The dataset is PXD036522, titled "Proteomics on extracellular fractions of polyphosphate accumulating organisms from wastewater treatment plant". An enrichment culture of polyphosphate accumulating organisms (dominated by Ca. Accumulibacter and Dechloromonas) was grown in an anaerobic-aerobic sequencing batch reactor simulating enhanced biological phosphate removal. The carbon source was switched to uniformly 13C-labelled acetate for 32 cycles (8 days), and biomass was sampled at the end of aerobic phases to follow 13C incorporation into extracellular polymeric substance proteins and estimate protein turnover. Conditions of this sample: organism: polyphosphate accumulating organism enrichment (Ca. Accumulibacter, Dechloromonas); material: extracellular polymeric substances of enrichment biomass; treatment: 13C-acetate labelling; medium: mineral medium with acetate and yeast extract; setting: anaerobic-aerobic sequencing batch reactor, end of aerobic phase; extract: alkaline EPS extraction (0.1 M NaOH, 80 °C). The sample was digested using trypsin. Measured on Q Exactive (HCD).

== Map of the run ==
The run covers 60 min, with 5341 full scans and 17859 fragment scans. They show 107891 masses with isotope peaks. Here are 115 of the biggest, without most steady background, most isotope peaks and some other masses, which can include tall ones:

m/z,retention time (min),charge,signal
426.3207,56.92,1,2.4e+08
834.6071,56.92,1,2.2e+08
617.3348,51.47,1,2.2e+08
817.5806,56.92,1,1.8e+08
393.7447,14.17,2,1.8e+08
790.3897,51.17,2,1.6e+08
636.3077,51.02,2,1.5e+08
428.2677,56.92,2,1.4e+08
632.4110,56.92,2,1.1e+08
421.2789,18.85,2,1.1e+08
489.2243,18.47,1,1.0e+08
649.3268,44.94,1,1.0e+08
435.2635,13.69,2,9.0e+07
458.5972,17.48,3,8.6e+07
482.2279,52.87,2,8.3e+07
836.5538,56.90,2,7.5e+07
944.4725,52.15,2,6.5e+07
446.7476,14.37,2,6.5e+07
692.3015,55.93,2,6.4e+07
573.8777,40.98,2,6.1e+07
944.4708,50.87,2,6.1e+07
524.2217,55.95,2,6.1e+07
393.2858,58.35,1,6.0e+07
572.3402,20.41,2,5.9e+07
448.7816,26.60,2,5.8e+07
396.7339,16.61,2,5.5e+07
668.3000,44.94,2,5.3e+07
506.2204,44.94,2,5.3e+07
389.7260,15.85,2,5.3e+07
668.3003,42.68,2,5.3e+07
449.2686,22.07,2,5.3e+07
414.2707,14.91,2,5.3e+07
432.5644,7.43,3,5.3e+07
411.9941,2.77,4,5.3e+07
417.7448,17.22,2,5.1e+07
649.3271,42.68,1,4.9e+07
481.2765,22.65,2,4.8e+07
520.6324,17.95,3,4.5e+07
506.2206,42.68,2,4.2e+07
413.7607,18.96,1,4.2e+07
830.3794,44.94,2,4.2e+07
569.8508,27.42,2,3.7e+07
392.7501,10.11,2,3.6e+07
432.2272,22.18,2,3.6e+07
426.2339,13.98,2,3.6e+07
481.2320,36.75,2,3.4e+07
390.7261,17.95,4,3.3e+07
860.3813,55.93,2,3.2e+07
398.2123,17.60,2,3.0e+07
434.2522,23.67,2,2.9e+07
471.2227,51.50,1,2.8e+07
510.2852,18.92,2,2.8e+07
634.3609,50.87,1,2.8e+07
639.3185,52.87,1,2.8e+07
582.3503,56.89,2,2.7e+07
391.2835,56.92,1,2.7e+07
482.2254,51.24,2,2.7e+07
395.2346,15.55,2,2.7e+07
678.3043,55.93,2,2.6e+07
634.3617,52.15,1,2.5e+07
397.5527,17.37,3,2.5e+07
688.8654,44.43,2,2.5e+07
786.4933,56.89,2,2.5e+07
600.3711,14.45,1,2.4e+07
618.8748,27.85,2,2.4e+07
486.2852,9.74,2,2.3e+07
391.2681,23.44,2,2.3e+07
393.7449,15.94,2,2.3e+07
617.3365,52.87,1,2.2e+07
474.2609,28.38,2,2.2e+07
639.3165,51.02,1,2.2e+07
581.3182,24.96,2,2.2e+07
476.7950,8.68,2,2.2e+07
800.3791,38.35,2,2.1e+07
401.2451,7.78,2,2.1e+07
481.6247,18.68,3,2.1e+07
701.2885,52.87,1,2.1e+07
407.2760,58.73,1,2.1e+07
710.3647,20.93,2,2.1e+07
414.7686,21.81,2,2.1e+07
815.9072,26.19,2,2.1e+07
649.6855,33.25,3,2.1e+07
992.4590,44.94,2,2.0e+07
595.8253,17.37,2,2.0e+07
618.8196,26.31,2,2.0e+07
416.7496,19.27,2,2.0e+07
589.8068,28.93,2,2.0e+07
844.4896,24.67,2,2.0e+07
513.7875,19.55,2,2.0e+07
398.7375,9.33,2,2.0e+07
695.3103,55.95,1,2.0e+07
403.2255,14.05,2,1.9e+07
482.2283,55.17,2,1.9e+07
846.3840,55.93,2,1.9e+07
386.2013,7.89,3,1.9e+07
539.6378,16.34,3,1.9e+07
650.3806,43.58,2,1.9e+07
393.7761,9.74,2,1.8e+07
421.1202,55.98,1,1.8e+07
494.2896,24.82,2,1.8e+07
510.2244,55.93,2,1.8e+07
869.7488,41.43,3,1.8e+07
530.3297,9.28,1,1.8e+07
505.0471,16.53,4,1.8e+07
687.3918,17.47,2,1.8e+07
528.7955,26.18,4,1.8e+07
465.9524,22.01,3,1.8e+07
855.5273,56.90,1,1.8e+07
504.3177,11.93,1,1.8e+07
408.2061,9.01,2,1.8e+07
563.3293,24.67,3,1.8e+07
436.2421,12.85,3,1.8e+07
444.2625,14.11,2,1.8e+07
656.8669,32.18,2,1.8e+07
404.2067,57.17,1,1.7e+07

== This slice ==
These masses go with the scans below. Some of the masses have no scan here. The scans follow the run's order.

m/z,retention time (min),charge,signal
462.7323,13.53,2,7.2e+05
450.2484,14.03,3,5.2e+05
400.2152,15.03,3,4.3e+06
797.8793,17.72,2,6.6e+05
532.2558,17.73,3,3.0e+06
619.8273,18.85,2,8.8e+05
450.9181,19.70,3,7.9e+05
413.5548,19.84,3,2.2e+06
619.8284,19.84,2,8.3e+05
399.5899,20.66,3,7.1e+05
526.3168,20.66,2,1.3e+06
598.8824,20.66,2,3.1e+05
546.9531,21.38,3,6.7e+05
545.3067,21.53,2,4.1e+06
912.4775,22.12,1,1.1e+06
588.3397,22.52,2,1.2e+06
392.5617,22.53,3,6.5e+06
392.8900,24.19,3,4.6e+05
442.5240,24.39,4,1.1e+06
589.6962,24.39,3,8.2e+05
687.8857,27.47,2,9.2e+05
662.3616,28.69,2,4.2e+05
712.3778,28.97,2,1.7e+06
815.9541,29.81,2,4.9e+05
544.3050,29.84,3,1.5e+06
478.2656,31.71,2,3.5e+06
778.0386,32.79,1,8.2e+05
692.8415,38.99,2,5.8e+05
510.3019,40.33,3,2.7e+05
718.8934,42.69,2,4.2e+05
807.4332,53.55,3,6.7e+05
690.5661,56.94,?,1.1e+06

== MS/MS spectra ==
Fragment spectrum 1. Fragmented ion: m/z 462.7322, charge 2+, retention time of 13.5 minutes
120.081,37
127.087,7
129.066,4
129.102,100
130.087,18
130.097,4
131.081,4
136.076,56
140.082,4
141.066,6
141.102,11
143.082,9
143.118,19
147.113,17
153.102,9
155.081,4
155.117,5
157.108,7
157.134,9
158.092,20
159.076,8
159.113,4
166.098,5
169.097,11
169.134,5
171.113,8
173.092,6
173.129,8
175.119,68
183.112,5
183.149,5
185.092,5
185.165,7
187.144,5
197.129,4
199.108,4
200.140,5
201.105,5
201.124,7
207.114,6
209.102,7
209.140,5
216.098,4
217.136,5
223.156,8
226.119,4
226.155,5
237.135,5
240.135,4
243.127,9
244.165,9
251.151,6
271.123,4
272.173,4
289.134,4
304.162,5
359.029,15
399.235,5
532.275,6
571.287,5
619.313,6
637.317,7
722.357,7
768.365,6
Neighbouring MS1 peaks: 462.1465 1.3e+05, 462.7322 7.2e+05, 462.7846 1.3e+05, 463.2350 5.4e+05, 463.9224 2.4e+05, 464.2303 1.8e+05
Candidates, best first:
* RMLMSMR - near certain, 98%
Identified fragments: 175.119 [y1], 158.092 [y1-NH3], 637.317 [y5], 157.108 [y1-H2O], 619.313 [b5], 768.365 [y6], 532.275 [b4], 271.123 [b2-NH3], 289.134 [y2-NH3]

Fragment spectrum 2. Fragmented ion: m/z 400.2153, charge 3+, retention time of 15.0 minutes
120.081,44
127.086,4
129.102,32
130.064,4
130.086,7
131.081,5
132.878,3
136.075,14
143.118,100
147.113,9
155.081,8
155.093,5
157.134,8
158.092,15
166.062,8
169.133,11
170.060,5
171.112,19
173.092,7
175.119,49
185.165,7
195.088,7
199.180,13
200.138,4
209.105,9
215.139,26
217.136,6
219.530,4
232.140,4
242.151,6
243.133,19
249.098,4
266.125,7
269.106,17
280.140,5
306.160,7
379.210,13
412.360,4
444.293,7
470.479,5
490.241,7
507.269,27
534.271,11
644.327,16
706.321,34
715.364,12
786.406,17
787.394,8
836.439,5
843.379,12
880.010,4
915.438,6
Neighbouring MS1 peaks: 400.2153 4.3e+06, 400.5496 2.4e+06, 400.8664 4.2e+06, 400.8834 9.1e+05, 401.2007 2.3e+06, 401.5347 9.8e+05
Candidates, best first: no reliable match

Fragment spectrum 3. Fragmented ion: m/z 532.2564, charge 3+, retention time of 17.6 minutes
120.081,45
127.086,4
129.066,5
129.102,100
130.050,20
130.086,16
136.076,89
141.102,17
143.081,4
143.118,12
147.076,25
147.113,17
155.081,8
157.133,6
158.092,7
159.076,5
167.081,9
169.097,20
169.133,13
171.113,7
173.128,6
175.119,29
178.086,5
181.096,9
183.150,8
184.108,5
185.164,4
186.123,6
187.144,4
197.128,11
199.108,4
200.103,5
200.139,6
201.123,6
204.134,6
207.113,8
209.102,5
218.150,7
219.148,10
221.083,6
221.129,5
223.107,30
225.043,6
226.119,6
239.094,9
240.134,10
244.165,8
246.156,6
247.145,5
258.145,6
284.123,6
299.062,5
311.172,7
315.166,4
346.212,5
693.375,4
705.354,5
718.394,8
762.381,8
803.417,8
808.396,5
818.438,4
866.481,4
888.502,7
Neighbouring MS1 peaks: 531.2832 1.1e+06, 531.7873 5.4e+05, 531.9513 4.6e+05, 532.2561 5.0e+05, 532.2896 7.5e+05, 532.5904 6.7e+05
Candidates, best first:
* YQKSYYPADFQGK - very likely, 90%
Identified fragments: 129.102 [y1-H2O], 136.076 [immonium Y], 120.081 [immonium F], 147.113 [y1], 130.086 [y1-NH3], 240.134 [y4 2+], 762.381 [y7], 284.123 [internal-PAD], 186.123 [y2-H2O], 204.134 [y2], 315.166 [y3-NH3]

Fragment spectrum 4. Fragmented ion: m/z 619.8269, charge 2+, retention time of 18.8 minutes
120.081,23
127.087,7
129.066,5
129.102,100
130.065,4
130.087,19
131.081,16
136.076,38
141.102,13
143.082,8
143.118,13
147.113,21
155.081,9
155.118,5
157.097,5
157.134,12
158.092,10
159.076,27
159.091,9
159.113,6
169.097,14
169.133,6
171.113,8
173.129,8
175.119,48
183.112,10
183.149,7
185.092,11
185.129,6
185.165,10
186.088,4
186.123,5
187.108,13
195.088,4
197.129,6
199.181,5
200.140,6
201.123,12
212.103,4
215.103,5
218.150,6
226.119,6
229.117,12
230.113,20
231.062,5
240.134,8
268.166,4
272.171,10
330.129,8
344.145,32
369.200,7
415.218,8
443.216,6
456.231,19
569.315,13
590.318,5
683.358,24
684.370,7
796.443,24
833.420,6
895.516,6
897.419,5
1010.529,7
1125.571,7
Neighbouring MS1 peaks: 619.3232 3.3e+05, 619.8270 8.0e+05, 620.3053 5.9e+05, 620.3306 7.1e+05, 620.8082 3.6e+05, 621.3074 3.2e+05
Candidates, best first:
* IDDVLNISGHR - near certain, 99%
Identified fragments: 175.119 [y1], 344.145 [b3], 796.443 [y7], 683.358 [y6], 456.231 [y4], 569.315 [y5], 201.123 [a2], 229.117 [b2], 158.092 [y1-NH3], 415.218 [a4], 330.129 [internal-DDV], 369.200 [y3], 1010.529 [y9], 1125.571 [y10], 895.516 [y8], 443.216 [b4]

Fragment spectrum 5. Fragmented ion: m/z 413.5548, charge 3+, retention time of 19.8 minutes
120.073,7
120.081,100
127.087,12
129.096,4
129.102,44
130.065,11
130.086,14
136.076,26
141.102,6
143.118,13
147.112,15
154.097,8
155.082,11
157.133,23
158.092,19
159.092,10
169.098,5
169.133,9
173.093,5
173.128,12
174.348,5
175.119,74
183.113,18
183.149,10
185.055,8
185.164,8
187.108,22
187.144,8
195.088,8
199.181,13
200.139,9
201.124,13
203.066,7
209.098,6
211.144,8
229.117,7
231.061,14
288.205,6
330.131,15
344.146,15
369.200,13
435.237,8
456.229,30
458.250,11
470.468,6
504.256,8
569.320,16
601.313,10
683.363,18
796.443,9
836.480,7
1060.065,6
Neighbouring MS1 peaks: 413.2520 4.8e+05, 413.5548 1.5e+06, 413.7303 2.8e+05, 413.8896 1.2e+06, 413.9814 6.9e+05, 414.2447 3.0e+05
The same neutral mass as scan 4, at another charge. Recurring here: that scan's b2, b3, y1, y3, y4, y5, y6 and y7.
Candidates, best first:
* IDDVLNISGHR - near certain, 99%
Identified fragments: 175.119 [y1], 456.229 [y4], 158.092 [y1-NH3], 683.363 [y6], 569.320 [y5], 330.131 [internal-DDV], 344.146 [b3], 369.200 [y3], 201.124 [a2], 796.443 [y7], 229.117 [b2]

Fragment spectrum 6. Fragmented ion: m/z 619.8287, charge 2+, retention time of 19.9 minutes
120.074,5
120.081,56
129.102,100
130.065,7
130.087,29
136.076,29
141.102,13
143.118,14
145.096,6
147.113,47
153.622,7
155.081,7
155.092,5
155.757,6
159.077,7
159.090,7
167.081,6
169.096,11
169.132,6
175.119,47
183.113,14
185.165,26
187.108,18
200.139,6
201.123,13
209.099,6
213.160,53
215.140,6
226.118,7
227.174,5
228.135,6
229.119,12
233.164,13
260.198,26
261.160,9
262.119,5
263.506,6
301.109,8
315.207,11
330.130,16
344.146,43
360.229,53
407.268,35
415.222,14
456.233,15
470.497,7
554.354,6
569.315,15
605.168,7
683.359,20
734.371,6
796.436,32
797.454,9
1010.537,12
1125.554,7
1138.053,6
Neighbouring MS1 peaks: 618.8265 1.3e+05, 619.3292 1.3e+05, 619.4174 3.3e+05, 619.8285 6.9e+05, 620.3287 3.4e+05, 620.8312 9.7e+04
Same neutral mass as scan 5, in a different charge state and at about the same time. Shared peaks include scan 5's b2, b3, y1, y4, y5, y6 and y7.
Candidates, best first:
* IDDVLNISGHR - near certain, 99%
Identified fragments: 175.119 [y1], 344.146 [b3], 796.436 [y7], 683.359 [y6], 330.130 [internal-DDV], 569.315 [y5], 456.233 [y4], 201.123 [a2], 1010.537 [y9], 229.119 [b2], 1125.554 [y10]

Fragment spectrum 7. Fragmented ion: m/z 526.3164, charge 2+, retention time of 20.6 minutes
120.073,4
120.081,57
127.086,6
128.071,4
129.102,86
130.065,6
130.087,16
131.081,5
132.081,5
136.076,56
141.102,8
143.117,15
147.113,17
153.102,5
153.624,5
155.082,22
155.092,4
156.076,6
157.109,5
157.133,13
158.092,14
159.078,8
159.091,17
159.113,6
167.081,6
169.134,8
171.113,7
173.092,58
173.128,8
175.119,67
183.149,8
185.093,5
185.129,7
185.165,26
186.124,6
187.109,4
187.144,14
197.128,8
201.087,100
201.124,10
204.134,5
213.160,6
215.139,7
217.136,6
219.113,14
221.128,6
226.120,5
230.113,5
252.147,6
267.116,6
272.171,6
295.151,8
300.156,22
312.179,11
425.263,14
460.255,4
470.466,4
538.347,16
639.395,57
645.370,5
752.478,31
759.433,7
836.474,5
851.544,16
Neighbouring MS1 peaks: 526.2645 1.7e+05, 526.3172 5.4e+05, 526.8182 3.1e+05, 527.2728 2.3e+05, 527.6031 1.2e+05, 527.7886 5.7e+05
Candidates, best first:
* AEVITLLHR - near certain, 99%
Identified fragments: 201.087 [b2], 175.119 [y1], 173.092 [a2], 639.395 [y5], 752.478 [y6], 185.165 [internal-VI-CO], 300.156 [b3], 851.544 [y7], 538.347 [y4], 187.144 [internal-IT-CO], 425.263 [y3], 158.092 [y1-NH3], 312.179 [y2], 295.151 [y2-NH3], 197.128 [internal-IT-H2O], 215.139 [internal-IT], 213.160 [internal-VI], 157.109 [y1-H2O]

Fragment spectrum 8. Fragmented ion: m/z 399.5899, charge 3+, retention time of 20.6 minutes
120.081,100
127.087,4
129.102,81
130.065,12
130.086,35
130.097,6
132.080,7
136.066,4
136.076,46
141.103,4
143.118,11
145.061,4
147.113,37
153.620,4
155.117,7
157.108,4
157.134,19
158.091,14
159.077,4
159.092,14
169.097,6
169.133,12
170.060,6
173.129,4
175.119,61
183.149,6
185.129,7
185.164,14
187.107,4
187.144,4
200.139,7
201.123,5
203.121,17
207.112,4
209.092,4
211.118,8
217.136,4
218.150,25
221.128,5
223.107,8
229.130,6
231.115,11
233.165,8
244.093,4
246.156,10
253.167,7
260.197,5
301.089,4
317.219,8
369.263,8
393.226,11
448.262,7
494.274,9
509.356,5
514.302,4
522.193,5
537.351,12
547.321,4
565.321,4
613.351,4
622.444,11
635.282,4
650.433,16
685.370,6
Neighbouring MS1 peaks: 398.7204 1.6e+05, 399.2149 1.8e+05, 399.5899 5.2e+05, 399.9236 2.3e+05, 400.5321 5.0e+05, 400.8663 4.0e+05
Candidates, best first:
* VLRPALVMVAK - near certain, 99%
Identified fragments: 129.102 [y1-H2O], 147.113 [y1], 130.086 [y1-NH3], 218.150 [y2], 650.433 [b6], 185.164 [a2], 537.351 [b5], 622.444 [a6], 317.219 [y3], 369.263 [b3], 448.262 [y4], 200.139 [y2-H2O], 509.356 [a5], 201.123 [y2-NH3], 547.321 [y5]

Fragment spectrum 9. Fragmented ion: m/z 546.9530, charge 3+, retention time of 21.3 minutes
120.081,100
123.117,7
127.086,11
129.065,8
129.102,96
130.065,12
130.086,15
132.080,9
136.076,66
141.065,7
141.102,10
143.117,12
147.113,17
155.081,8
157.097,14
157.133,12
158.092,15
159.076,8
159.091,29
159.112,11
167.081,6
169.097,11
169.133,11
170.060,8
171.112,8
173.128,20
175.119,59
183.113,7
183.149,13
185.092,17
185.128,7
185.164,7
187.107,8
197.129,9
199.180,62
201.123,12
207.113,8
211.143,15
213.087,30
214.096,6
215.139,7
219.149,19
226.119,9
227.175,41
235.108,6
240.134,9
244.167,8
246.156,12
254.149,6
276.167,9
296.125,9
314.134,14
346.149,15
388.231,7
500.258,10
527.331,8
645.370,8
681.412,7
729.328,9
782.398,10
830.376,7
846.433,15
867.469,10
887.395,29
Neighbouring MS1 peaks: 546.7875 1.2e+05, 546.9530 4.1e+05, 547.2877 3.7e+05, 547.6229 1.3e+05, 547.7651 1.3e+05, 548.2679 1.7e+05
Candidates, best first:
* LLLPDTVGTGGDSHTR - near certain, 99%
Identified fragments: 199.180 [a2], 175.119 [y1], 227.175 [b2], 887.395 [y9], 158.092 [y1-NH3], 314.134 [internal-PDT], 500.258 [y4], 296.125 [internal-PDT-H2O], 276.167 [y2], 729.328 [y7], 830.376 [y8]

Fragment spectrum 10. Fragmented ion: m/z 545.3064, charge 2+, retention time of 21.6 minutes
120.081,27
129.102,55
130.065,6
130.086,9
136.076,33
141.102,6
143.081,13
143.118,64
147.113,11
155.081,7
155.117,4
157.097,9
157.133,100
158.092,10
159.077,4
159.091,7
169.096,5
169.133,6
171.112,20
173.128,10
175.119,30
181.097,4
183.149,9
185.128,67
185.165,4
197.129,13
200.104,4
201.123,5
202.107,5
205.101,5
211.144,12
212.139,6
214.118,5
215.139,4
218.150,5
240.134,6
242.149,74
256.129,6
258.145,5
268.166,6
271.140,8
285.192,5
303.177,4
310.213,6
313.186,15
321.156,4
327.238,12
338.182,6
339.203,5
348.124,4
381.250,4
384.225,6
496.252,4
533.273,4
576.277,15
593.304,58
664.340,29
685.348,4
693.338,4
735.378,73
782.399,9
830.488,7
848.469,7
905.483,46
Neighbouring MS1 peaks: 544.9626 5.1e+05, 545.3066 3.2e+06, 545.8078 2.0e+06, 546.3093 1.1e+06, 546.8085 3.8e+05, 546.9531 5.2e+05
Candidates, best first:
* ALGLAAPGTYR - near certain, 99%
Identified fragments: 157.133 [a2], 242.149 [b3], 735.378 [y7], 185.128 [b2], 143.118 [internal-LG-CO], 593.304 [y5], 905.483 [y9], 136.076 [immonium Y], 175.119 [y1], 664.340 [y6], 171.112 [internal-LG], 313.186 [internal-GLAA], 576.277 [y5-NH3], 143.081 [internal-AA], 158.092 [y1-NH3], 155.081 [internal-PG], 848.469 [y8], 256.129 [internal-PGT], 240.134 [internal-AAP], 338.182 [y2], 141.102 [internal-AP-CO], 169.096 [internal-AP], 496.252 [y4], 321.156 [y2-NH3], 159.077 [internal-GT]

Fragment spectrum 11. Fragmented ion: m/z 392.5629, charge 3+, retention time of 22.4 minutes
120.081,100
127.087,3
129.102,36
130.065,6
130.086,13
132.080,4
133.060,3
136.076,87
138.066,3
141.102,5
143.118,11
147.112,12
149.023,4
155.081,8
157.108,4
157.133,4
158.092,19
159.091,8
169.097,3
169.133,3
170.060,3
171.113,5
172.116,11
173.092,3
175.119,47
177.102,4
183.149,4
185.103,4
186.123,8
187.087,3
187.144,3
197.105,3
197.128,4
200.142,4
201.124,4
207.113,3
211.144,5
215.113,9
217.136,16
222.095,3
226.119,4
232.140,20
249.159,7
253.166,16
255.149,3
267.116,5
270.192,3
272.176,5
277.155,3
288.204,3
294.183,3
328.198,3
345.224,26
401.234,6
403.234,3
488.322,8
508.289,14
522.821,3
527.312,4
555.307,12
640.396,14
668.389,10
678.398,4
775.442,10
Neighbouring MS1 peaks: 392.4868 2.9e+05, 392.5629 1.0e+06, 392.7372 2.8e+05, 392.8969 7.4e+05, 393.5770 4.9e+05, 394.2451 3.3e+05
Candidates, best first:
* MIRPGLYLGR - near certain, 99%
Identified fragments: 136.076 [immonium Y], 175.119 [y1], 345.224 [y3], 232.140 [y2], 158.092 [y1-NH3], 217.136 [a2], 640.396 [a6], 508.289 [y4], 555.307 [b5], 143.118 [internal-GL-CO], 775.442 [y7], 668.389 [b6], 215.113 [y2-NH3], 155.081 [internal-PG], 249.159 [internal-LY-CO], 401.234 [b3], 171.113 [internal-GL], 157.108 [y1-H2O], 678.398 [y6], 201.124 [b3 2+], 527.312 [a5], 270.192 [internal-IR], 522.821 [y9 2+], 328.198 [y3-NH3], 127.087 [internal-PG-CO], 277.155 [internal-LY]

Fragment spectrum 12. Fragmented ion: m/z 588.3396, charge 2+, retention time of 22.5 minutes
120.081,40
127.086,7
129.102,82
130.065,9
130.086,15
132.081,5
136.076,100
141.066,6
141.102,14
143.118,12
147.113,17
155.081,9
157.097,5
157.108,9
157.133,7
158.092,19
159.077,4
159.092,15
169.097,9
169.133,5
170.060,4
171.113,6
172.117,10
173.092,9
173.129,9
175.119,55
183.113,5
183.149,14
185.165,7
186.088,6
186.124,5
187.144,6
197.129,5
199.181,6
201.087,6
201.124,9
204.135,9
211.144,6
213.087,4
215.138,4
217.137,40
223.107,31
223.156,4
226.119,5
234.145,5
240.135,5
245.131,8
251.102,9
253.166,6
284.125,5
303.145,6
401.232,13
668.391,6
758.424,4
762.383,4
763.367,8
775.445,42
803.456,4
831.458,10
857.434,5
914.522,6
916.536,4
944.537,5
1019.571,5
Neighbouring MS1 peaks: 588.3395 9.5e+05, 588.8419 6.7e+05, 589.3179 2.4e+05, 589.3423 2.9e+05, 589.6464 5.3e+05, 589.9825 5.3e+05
Same neutral mass as scan 11, at another charge and at about the same time. The peaks in common include that scan's b3, b6, y1 and y7.
Candidates, best first:
* MIRPGLYLGR - near certain, 98%
Identified fragments: 136.076 [immonium Y], 175.119 [y1], 775.445 [y7], 217.137 [a2], 158.092 [y1-NH3], 401.232 [b3], 831.458 [b7], 157.108 [y1-H2O], 245.131 [b2], 668.391 [b6], 914.522 [y8-NH3], 944.537 [b8], 803.456 [a7], 758.424 [y7-NH3]

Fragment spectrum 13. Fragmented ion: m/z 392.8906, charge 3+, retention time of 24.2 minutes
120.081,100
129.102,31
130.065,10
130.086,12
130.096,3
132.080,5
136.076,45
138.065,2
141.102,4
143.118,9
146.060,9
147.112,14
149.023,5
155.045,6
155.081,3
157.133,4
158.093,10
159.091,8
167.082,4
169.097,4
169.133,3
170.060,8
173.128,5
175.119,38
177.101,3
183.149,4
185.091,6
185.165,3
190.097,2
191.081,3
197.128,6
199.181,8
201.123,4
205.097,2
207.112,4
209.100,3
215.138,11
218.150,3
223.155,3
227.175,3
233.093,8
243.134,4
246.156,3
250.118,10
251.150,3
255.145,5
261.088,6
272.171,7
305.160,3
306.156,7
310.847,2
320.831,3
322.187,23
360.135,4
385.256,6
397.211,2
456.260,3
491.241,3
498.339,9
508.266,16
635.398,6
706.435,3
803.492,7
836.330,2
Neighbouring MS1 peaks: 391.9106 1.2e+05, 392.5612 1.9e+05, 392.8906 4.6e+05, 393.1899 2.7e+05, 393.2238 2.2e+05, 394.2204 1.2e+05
Candidates, best first:
* LEMPAHILPR - near certain, 99%
Identified fragments: 175.119 [y1], 215.138 [a2], 158.093 [y1-NH3], 498.339 [y4], 272.171 [y2], 803.492 [y7], 385.256 [y3], 635.398 [y5], 255.145 [y2-NH3], 243.134 [b2], 706.435 [y6]

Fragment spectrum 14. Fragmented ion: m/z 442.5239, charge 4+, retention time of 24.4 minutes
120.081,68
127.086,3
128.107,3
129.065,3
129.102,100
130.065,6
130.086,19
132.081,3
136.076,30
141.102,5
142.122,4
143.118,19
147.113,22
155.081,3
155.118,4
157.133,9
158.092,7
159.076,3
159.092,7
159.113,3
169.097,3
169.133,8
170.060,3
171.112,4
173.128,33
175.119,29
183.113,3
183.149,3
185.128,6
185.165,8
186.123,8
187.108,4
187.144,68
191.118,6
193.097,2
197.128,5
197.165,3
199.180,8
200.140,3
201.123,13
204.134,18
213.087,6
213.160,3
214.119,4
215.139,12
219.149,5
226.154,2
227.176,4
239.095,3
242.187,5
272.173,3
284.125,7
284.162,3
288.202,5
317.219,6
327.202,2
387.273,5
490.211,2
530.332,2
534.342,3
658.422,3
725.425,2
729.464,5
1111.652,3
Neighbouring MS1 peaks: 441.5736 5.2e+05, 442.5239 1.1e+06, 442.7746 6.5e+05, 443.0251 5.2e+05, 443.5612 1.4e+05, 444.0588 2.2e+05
Candidates, best first:
* TLSIIKPDAVAKNVIGK - near certain, 99%
Identified fragments: 129.102 [y1-H2O], 187.144 [a2], 147.113 [y1], 130.086 [y1-NH3], 204.134 [y2], 215.139 [b2], 186.123 [y2-H2O], 284.125 [internal-PDA], 317.219 [y3], 729.464 [y7], 197.128 [b2-H2O], 187.108 [y2-NH3], 284.162 [b3-H2O], 658.422 [y6], 1111.652 [y11], 159.113 [y3 2+], 530.332 [y5], 327.202 [internal-NVI]

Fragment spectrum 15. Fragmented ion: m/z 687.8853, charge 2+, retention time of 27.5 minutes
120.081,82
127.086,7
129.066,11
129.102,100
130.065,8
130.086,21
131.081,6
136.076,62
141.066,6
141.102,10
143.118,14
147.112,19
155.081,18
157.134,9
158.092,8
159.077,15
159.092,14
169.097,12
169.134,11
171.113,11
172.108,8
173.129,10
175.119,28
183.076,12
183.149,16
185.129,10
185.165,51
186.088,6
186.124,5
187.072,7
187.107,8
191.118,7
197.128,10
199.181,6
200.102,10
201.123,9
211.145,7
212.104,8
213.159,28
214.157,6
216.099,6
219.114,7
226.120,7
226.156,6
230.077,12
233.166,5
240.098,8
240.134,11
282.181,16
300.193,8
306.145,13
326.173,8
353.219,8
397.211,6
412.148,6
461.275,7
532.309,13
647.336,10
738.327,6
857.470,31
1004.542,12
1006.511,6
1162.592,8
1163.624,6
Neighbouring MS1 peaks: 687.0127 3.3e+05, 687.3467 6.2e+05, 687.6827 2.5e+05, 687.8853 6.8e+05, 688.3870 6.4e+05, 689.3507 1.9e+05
Candidates, best first:
* IVSAFPIDASQVK - near certain, 99%
Identified fragments: 129.102 [y1-H2O], 120.081 [immonium F], 185.165 [a2], 857.470 [y8], 213.159 [b2], 130.086 [y1-NH3], 147.112 [y1], 282.181 [b3-H2O], 306.145 [internal-SAF], 532.309 [y5], 1004.542 [y9], 647.336 [y6], 1162.592 [y11], 326.173 [internal-PID], 300.193 [b3], 353.219 [b4-H2O], 461.275 [y4], 397.211 [internal-PIDA]

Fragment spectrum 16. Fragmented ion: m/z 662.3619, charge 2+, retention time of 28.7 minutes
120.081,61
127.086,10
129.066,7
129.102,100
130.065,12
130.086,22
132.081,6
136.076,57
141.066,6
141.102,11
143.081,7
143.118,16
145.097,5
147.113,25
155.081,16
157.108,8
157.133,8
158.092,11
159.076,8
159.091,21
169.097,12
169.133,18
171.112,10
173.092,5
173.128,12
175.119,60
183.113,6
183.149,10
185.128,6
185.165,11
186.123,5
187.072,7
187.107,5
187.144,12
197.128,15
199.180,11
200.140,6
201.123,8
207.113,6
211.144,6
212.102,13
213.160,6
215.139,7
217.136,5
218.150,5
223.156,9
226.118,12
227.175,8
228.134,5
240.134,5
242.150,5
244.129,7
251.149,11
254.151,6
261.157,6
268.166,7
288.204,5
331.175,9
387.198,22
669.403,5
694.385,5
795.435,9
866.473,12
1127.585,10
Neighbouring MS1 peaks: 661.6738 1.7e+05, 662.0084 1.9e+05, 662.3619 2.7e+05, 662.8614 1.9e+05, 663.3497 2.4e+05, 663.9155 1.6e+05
Candidates, best first:
* VPGGFATTALAYR - very likely, 90%
Identified fragments: 120.081 [immonium F], 175.119 [y1], 136.076 [immonium Y], 169.133 [a2], 197.128 [b2], 212.102 [internal-PGG], 866.473 [y8], 158.092 [y1-NH3], 1127.585 [y11], 795.435 [y7], 157.108 [y1-H2O], 254.151 [b3], 694.385 [y6]

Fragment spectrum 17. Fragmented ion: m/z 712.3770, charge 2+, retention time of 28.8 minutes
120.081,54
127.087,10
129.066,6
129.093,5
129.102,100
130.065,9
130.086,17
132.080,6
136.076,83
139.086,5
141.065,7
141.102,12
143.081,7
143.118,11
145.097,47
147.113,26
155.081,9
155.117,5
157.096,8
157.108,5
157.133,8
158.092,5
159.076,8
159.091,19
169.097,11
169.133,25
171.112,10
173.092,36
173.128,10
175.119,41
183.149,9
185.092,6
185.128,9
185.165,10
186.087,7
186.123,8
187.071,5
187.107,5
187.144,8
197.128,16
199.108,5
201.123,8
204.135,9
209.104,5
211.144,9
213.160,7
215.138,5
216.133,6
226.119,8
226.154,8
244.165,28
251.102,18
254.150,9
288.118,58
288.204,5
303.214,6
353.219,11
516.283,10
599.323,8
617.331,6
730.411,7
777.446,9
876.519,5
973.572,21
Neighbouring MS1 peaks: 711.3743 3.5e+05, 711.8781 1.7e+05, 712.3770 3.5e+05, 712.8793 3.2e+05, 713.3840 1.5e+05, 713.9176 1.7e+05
Candidates, best first:
* TADYPVGVYTLPK - near certain, 99%
Identified fragments: 129.102 [y1-H2O], 136.076 [immonium Y], 288.118 [b3], 145.097 [a2], 173.092 [b2], 244.165 [y2], 147.113 [y1], 973.572 [y9], 130.086 [y1-NH3], 353.219 [internal-PVGV], 516.283 [internal-PVGVY], 155.081 [b2-H2O], 254.150 [internal-PVG], 777.446 [y7], 226.154 [y2-H2O], 617.331 [y11-H2O 2+], 876.519 [y8]

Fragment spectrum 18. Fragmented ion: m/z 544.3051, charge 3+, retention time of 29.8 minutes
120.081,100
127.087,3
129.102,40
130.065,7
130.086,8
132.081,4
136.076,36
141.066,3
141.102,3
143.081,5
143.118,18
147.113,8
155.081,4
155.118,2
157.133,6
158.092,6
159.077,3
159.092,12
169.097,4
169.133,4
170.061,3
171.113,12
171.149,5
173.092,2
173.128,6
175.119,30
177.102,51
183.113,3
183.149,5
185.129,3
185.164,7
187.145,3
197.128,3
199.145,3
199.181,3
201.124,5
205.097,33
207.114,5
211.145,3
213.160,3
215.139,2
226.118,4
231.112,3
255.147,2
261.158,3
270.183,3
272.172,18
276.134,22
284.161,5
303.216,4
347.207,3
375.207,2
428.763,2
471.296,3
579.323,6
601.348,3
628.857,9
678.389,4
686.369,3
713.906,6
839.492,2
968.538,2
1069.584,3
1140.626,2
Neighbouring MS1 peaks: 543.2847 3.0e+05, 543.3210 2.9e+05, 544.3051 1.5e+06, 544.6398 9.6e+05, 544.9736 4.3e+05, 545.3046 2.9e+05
Candidates, best first:
* GFAVVATEVRNLAQR - near certain, 99%
Identified fragments: 120.081 [immonium F], 177.102 [a2], 205.097 [b2], 175.119 [y1], 276.134 [b3], 143.118 [internal-AV-CO], 171.113 [internal-AV], 628.857 [y11 2+], 157.133 [internal-LA-CO], 158.092 [y1-NH3], 713.906 [y13 2+], 579.323 [y10 2+], 171.149 [internal-VV-CO], 155.081 [internal-AT-H2O], 678.389 [y12 2+], 347.207 [a4], 1069.584 [y9-NH3], 601.348 [y5], 185.129 [internal-LA], 199.145 [internal-VV], 270.183 [internal-AVV], 839.492 [y7-NH3], 375.207 [b4], 173.092 [internal-AT], 968.538 [y8-NH3], 1140.626 [y10-NH3], 428.763 [y7 2+]

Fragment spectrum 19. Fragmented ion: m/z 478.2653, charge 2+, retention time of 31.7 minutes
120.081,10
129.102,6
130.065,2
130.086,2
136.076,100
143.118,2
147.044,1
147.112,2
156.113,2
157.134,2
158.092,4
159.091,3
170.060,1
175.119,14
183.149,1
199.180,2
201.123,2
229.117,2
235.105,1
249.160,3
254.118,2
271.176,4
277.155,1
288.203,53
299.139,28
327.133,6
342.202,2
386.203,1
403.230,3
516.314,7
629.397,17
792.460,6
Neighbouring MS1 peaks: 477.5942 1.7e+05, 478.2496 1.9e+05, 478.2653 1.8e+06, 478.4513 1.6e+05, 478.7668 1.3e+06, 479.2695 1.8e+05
Candidates, best first:
* YYILDLR - near certain, 99%
Identified fragments: 136.076 [immonium Y], 288.203 [y2], 299.139 [a2], 629.397 [y5], 175.119 [y1], 516.314 [y4], 792.460 [y6], 327.133 [b2], 271.176 [y2-NH3], 158.092 [y1-NH3], 403.230 [y3], 249.160 [internal-YI-CO], 342.202 [internal-ILD], 201.123 [internal-LD-CO], 229.117 [internal-LD], 386.203 [y3-NH3], 277.155 [internal-YI]

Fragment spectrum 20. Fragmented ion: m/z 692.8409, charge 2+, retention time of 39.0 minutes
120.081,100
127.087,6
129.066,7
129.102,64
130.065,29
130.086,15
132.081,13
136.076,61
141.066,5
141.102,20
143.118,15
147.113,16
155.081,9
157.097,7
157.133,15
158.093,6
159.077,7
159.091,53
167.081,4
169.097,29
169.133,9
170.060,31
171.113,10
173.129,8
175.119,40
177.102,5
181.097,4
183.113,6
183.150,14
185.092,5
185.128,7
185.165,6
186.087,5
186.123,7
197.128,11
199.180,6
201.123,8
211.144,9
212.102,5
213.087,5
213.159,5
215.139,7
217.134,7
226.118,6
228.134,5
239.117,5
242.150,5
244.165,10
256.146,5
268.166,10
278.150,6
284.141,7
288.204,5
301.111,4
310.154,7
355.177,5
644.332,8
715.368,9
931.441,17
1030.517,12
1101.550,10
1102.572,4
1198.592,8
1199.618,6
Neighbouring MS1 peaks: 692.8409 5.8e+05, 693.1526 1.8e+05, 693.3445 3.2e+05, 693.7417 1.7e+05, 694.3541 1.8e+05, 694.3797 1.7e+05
Candidates, best first:
* WPAVSEAPWWR - near certain, 99%
Identified fragments: 159.091 [immonium W], 175.119 [y1], 931.441 [y7], 1030.517 [y8], 268.166 [internal-PAV], 1101.550 [y9], 715.368 [y5], 644.332 [y4], 1198.592 [y10], 284.141 [b2], 158.093 [y1-NH3], 355.177 [b3], 256.146 [a2]

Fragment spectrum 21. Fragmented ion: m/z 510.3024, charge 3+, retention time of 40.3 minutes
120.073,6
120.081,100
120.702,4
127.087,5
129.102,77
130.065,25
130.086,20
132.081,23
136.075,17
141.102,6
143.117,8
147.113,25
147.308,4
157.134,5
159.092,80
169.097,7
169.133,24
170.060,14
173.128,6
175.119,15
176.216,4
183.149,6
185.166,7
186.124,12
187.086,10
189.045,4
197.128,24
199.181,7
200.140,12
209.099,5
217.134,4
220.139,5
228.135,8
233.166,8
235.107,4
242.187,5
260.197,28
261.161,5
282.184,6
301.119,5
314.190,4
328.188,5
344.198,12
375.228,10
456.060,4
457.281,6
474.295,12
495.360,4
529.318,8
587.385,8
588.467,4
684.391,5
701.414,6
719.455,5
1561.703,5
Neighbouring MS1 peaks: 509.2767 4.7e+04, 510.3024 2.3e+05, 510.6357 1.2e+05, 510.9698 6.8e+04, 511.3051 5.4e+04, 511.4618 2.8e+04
Candidates, best first:
* GKPVFLWNLVDLK - near certain, 98%
Identified fragments: 120.081 [immonium F], 159.092 [immonium W], 129.102 [y1-H2O], 260.197 [y2], 147.113 [y1], 169.133 [internal-PV-CO], 197.128 [internal-PV], 130.086 [y1-NH3], 186.124 [b2], 200.140 [internal-NL-CO], 344.198 [internal-PVF], 474.295 [y4], 375.228 [y3], 587.385 [y5], 228.135 [internal-NL], 233.166 [internal-FL-CO], 529.318 [b5], 169.097 [b2-NH3], 457.281 [internal-PVFL], 701.414 [y6], 328.188 [internal-LVD], 684.391 [y6-NH3], 242.187 [y2-H2O], 261.161 [internal-FL]

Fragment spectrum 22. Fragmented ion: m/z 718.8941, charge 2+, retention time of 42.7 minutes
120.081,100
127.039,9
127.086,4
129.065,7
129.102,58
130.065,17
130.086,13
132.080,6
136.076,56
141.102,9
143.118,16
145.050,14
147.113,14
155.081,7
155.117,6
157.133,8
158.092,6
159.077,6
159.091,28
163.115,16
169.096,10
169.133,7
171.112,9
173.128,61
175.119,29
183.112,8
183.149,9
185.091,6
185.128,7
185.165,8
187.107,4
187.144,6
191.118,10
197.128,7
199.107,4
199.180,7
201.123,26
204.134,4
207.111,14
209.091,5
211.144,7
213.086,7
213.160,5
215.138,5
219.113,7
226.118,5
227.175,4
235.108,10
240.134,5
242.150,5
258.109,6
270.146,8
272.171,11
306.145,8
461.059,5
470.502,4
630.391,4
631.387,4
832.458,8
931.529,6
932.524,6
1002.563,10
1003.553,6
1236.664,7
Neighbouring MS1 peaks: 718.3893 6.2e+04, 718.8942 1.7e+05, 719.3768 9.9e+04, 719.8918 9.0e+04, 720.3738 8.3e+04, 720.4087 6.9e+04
Candidates, best first:
* TVSFAVAMEQLLK - near certain, 99%
Identified fragments: 120.081 [immonium F], 173.128 [a2], 129.102 [y1-H2O], 201.123 [b2], 147.113 [y1], 130.086 [y1-NH3], 1002.563 [y9], 270.146 [b3-H2O], 832.458 [y7], 306.145 [internal-SFA], 183.112 [b2-H2O], 1236.664 [y11], 931.529 [y8], 242.150 [internal-AVA]

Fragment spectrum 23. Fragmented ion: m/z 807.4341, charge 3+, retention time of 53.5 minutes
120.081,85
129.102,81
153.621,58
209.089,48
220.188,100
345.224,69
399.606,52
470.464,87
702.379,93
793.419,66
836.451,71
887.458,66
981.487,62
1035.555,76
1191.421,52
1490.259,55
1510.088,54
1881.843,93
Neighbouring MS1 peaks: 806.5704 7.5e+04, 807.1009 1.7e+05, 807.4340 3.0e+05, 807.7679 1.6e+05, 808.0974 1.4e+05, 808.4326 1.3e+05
Candidates, best first:
* DQIHSLVIELDGVLNALEDVAR at M+1 - toss-up, 60%
* something unlisted - toss-up, 40%
Identified fragments: 702.379 [y6], 1035.555 [b9], 345.224 [y3], 887.458 [y8], 793.419 [b7]

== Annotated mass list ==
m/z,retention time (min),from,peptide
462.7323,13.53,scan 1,RMLMSMR
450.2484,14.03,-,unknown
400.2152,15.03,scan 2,unknown
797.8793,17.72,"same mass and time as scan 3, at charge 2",YQKSYYPADFQGK
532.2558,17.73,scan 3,YQKSYYPADFQGK
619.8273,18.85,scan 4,IDDVLNISGHR
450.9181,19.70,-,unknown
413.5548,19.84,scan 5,IDDVLNISGHR
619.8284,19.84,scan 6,IDDVLNISGHR
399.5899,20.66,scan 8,VLRPALVMVAK
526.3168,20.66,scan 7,AEVITLLHR
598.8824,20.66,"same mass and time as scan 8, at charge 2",VLRPALVMVAK
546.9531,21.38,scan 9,LLLPDTVGTGGDSHTR
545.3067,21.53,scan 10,ALGLAAPGTYR
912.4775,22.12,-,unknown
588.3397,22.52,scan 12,MIRPGLYLGR
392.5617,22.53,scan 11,MIRPGLYLGR
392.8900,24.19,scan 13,LEMPAHILPR
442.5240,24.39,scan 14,TLSIIKPDAVAKNVIGK
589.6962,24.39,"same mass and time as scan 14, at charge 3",TLSIIKPDAVAKNVIGK
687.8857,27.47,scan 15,IVSAFPIDASQVK
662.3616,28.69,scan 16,VPGGFATTALAYR
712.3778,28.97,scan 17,TADYPVGVYTLPK
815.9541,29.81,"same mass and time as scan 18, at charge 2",GFAVVATEVRNLAQR
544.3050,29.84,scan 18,GFAVVATEVRNLAQR
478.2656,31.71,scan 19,YYILDLR
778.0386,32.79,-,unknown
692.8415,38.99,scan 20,WPAVSEAPWWR
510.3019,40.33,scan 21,GKPVFLWNLVDLK
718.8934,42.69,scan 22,TVSFAVAMEQLLK
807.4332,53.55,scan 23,DQIHSLVIELDGVLNALEDVAR at M+1 (uncertain)
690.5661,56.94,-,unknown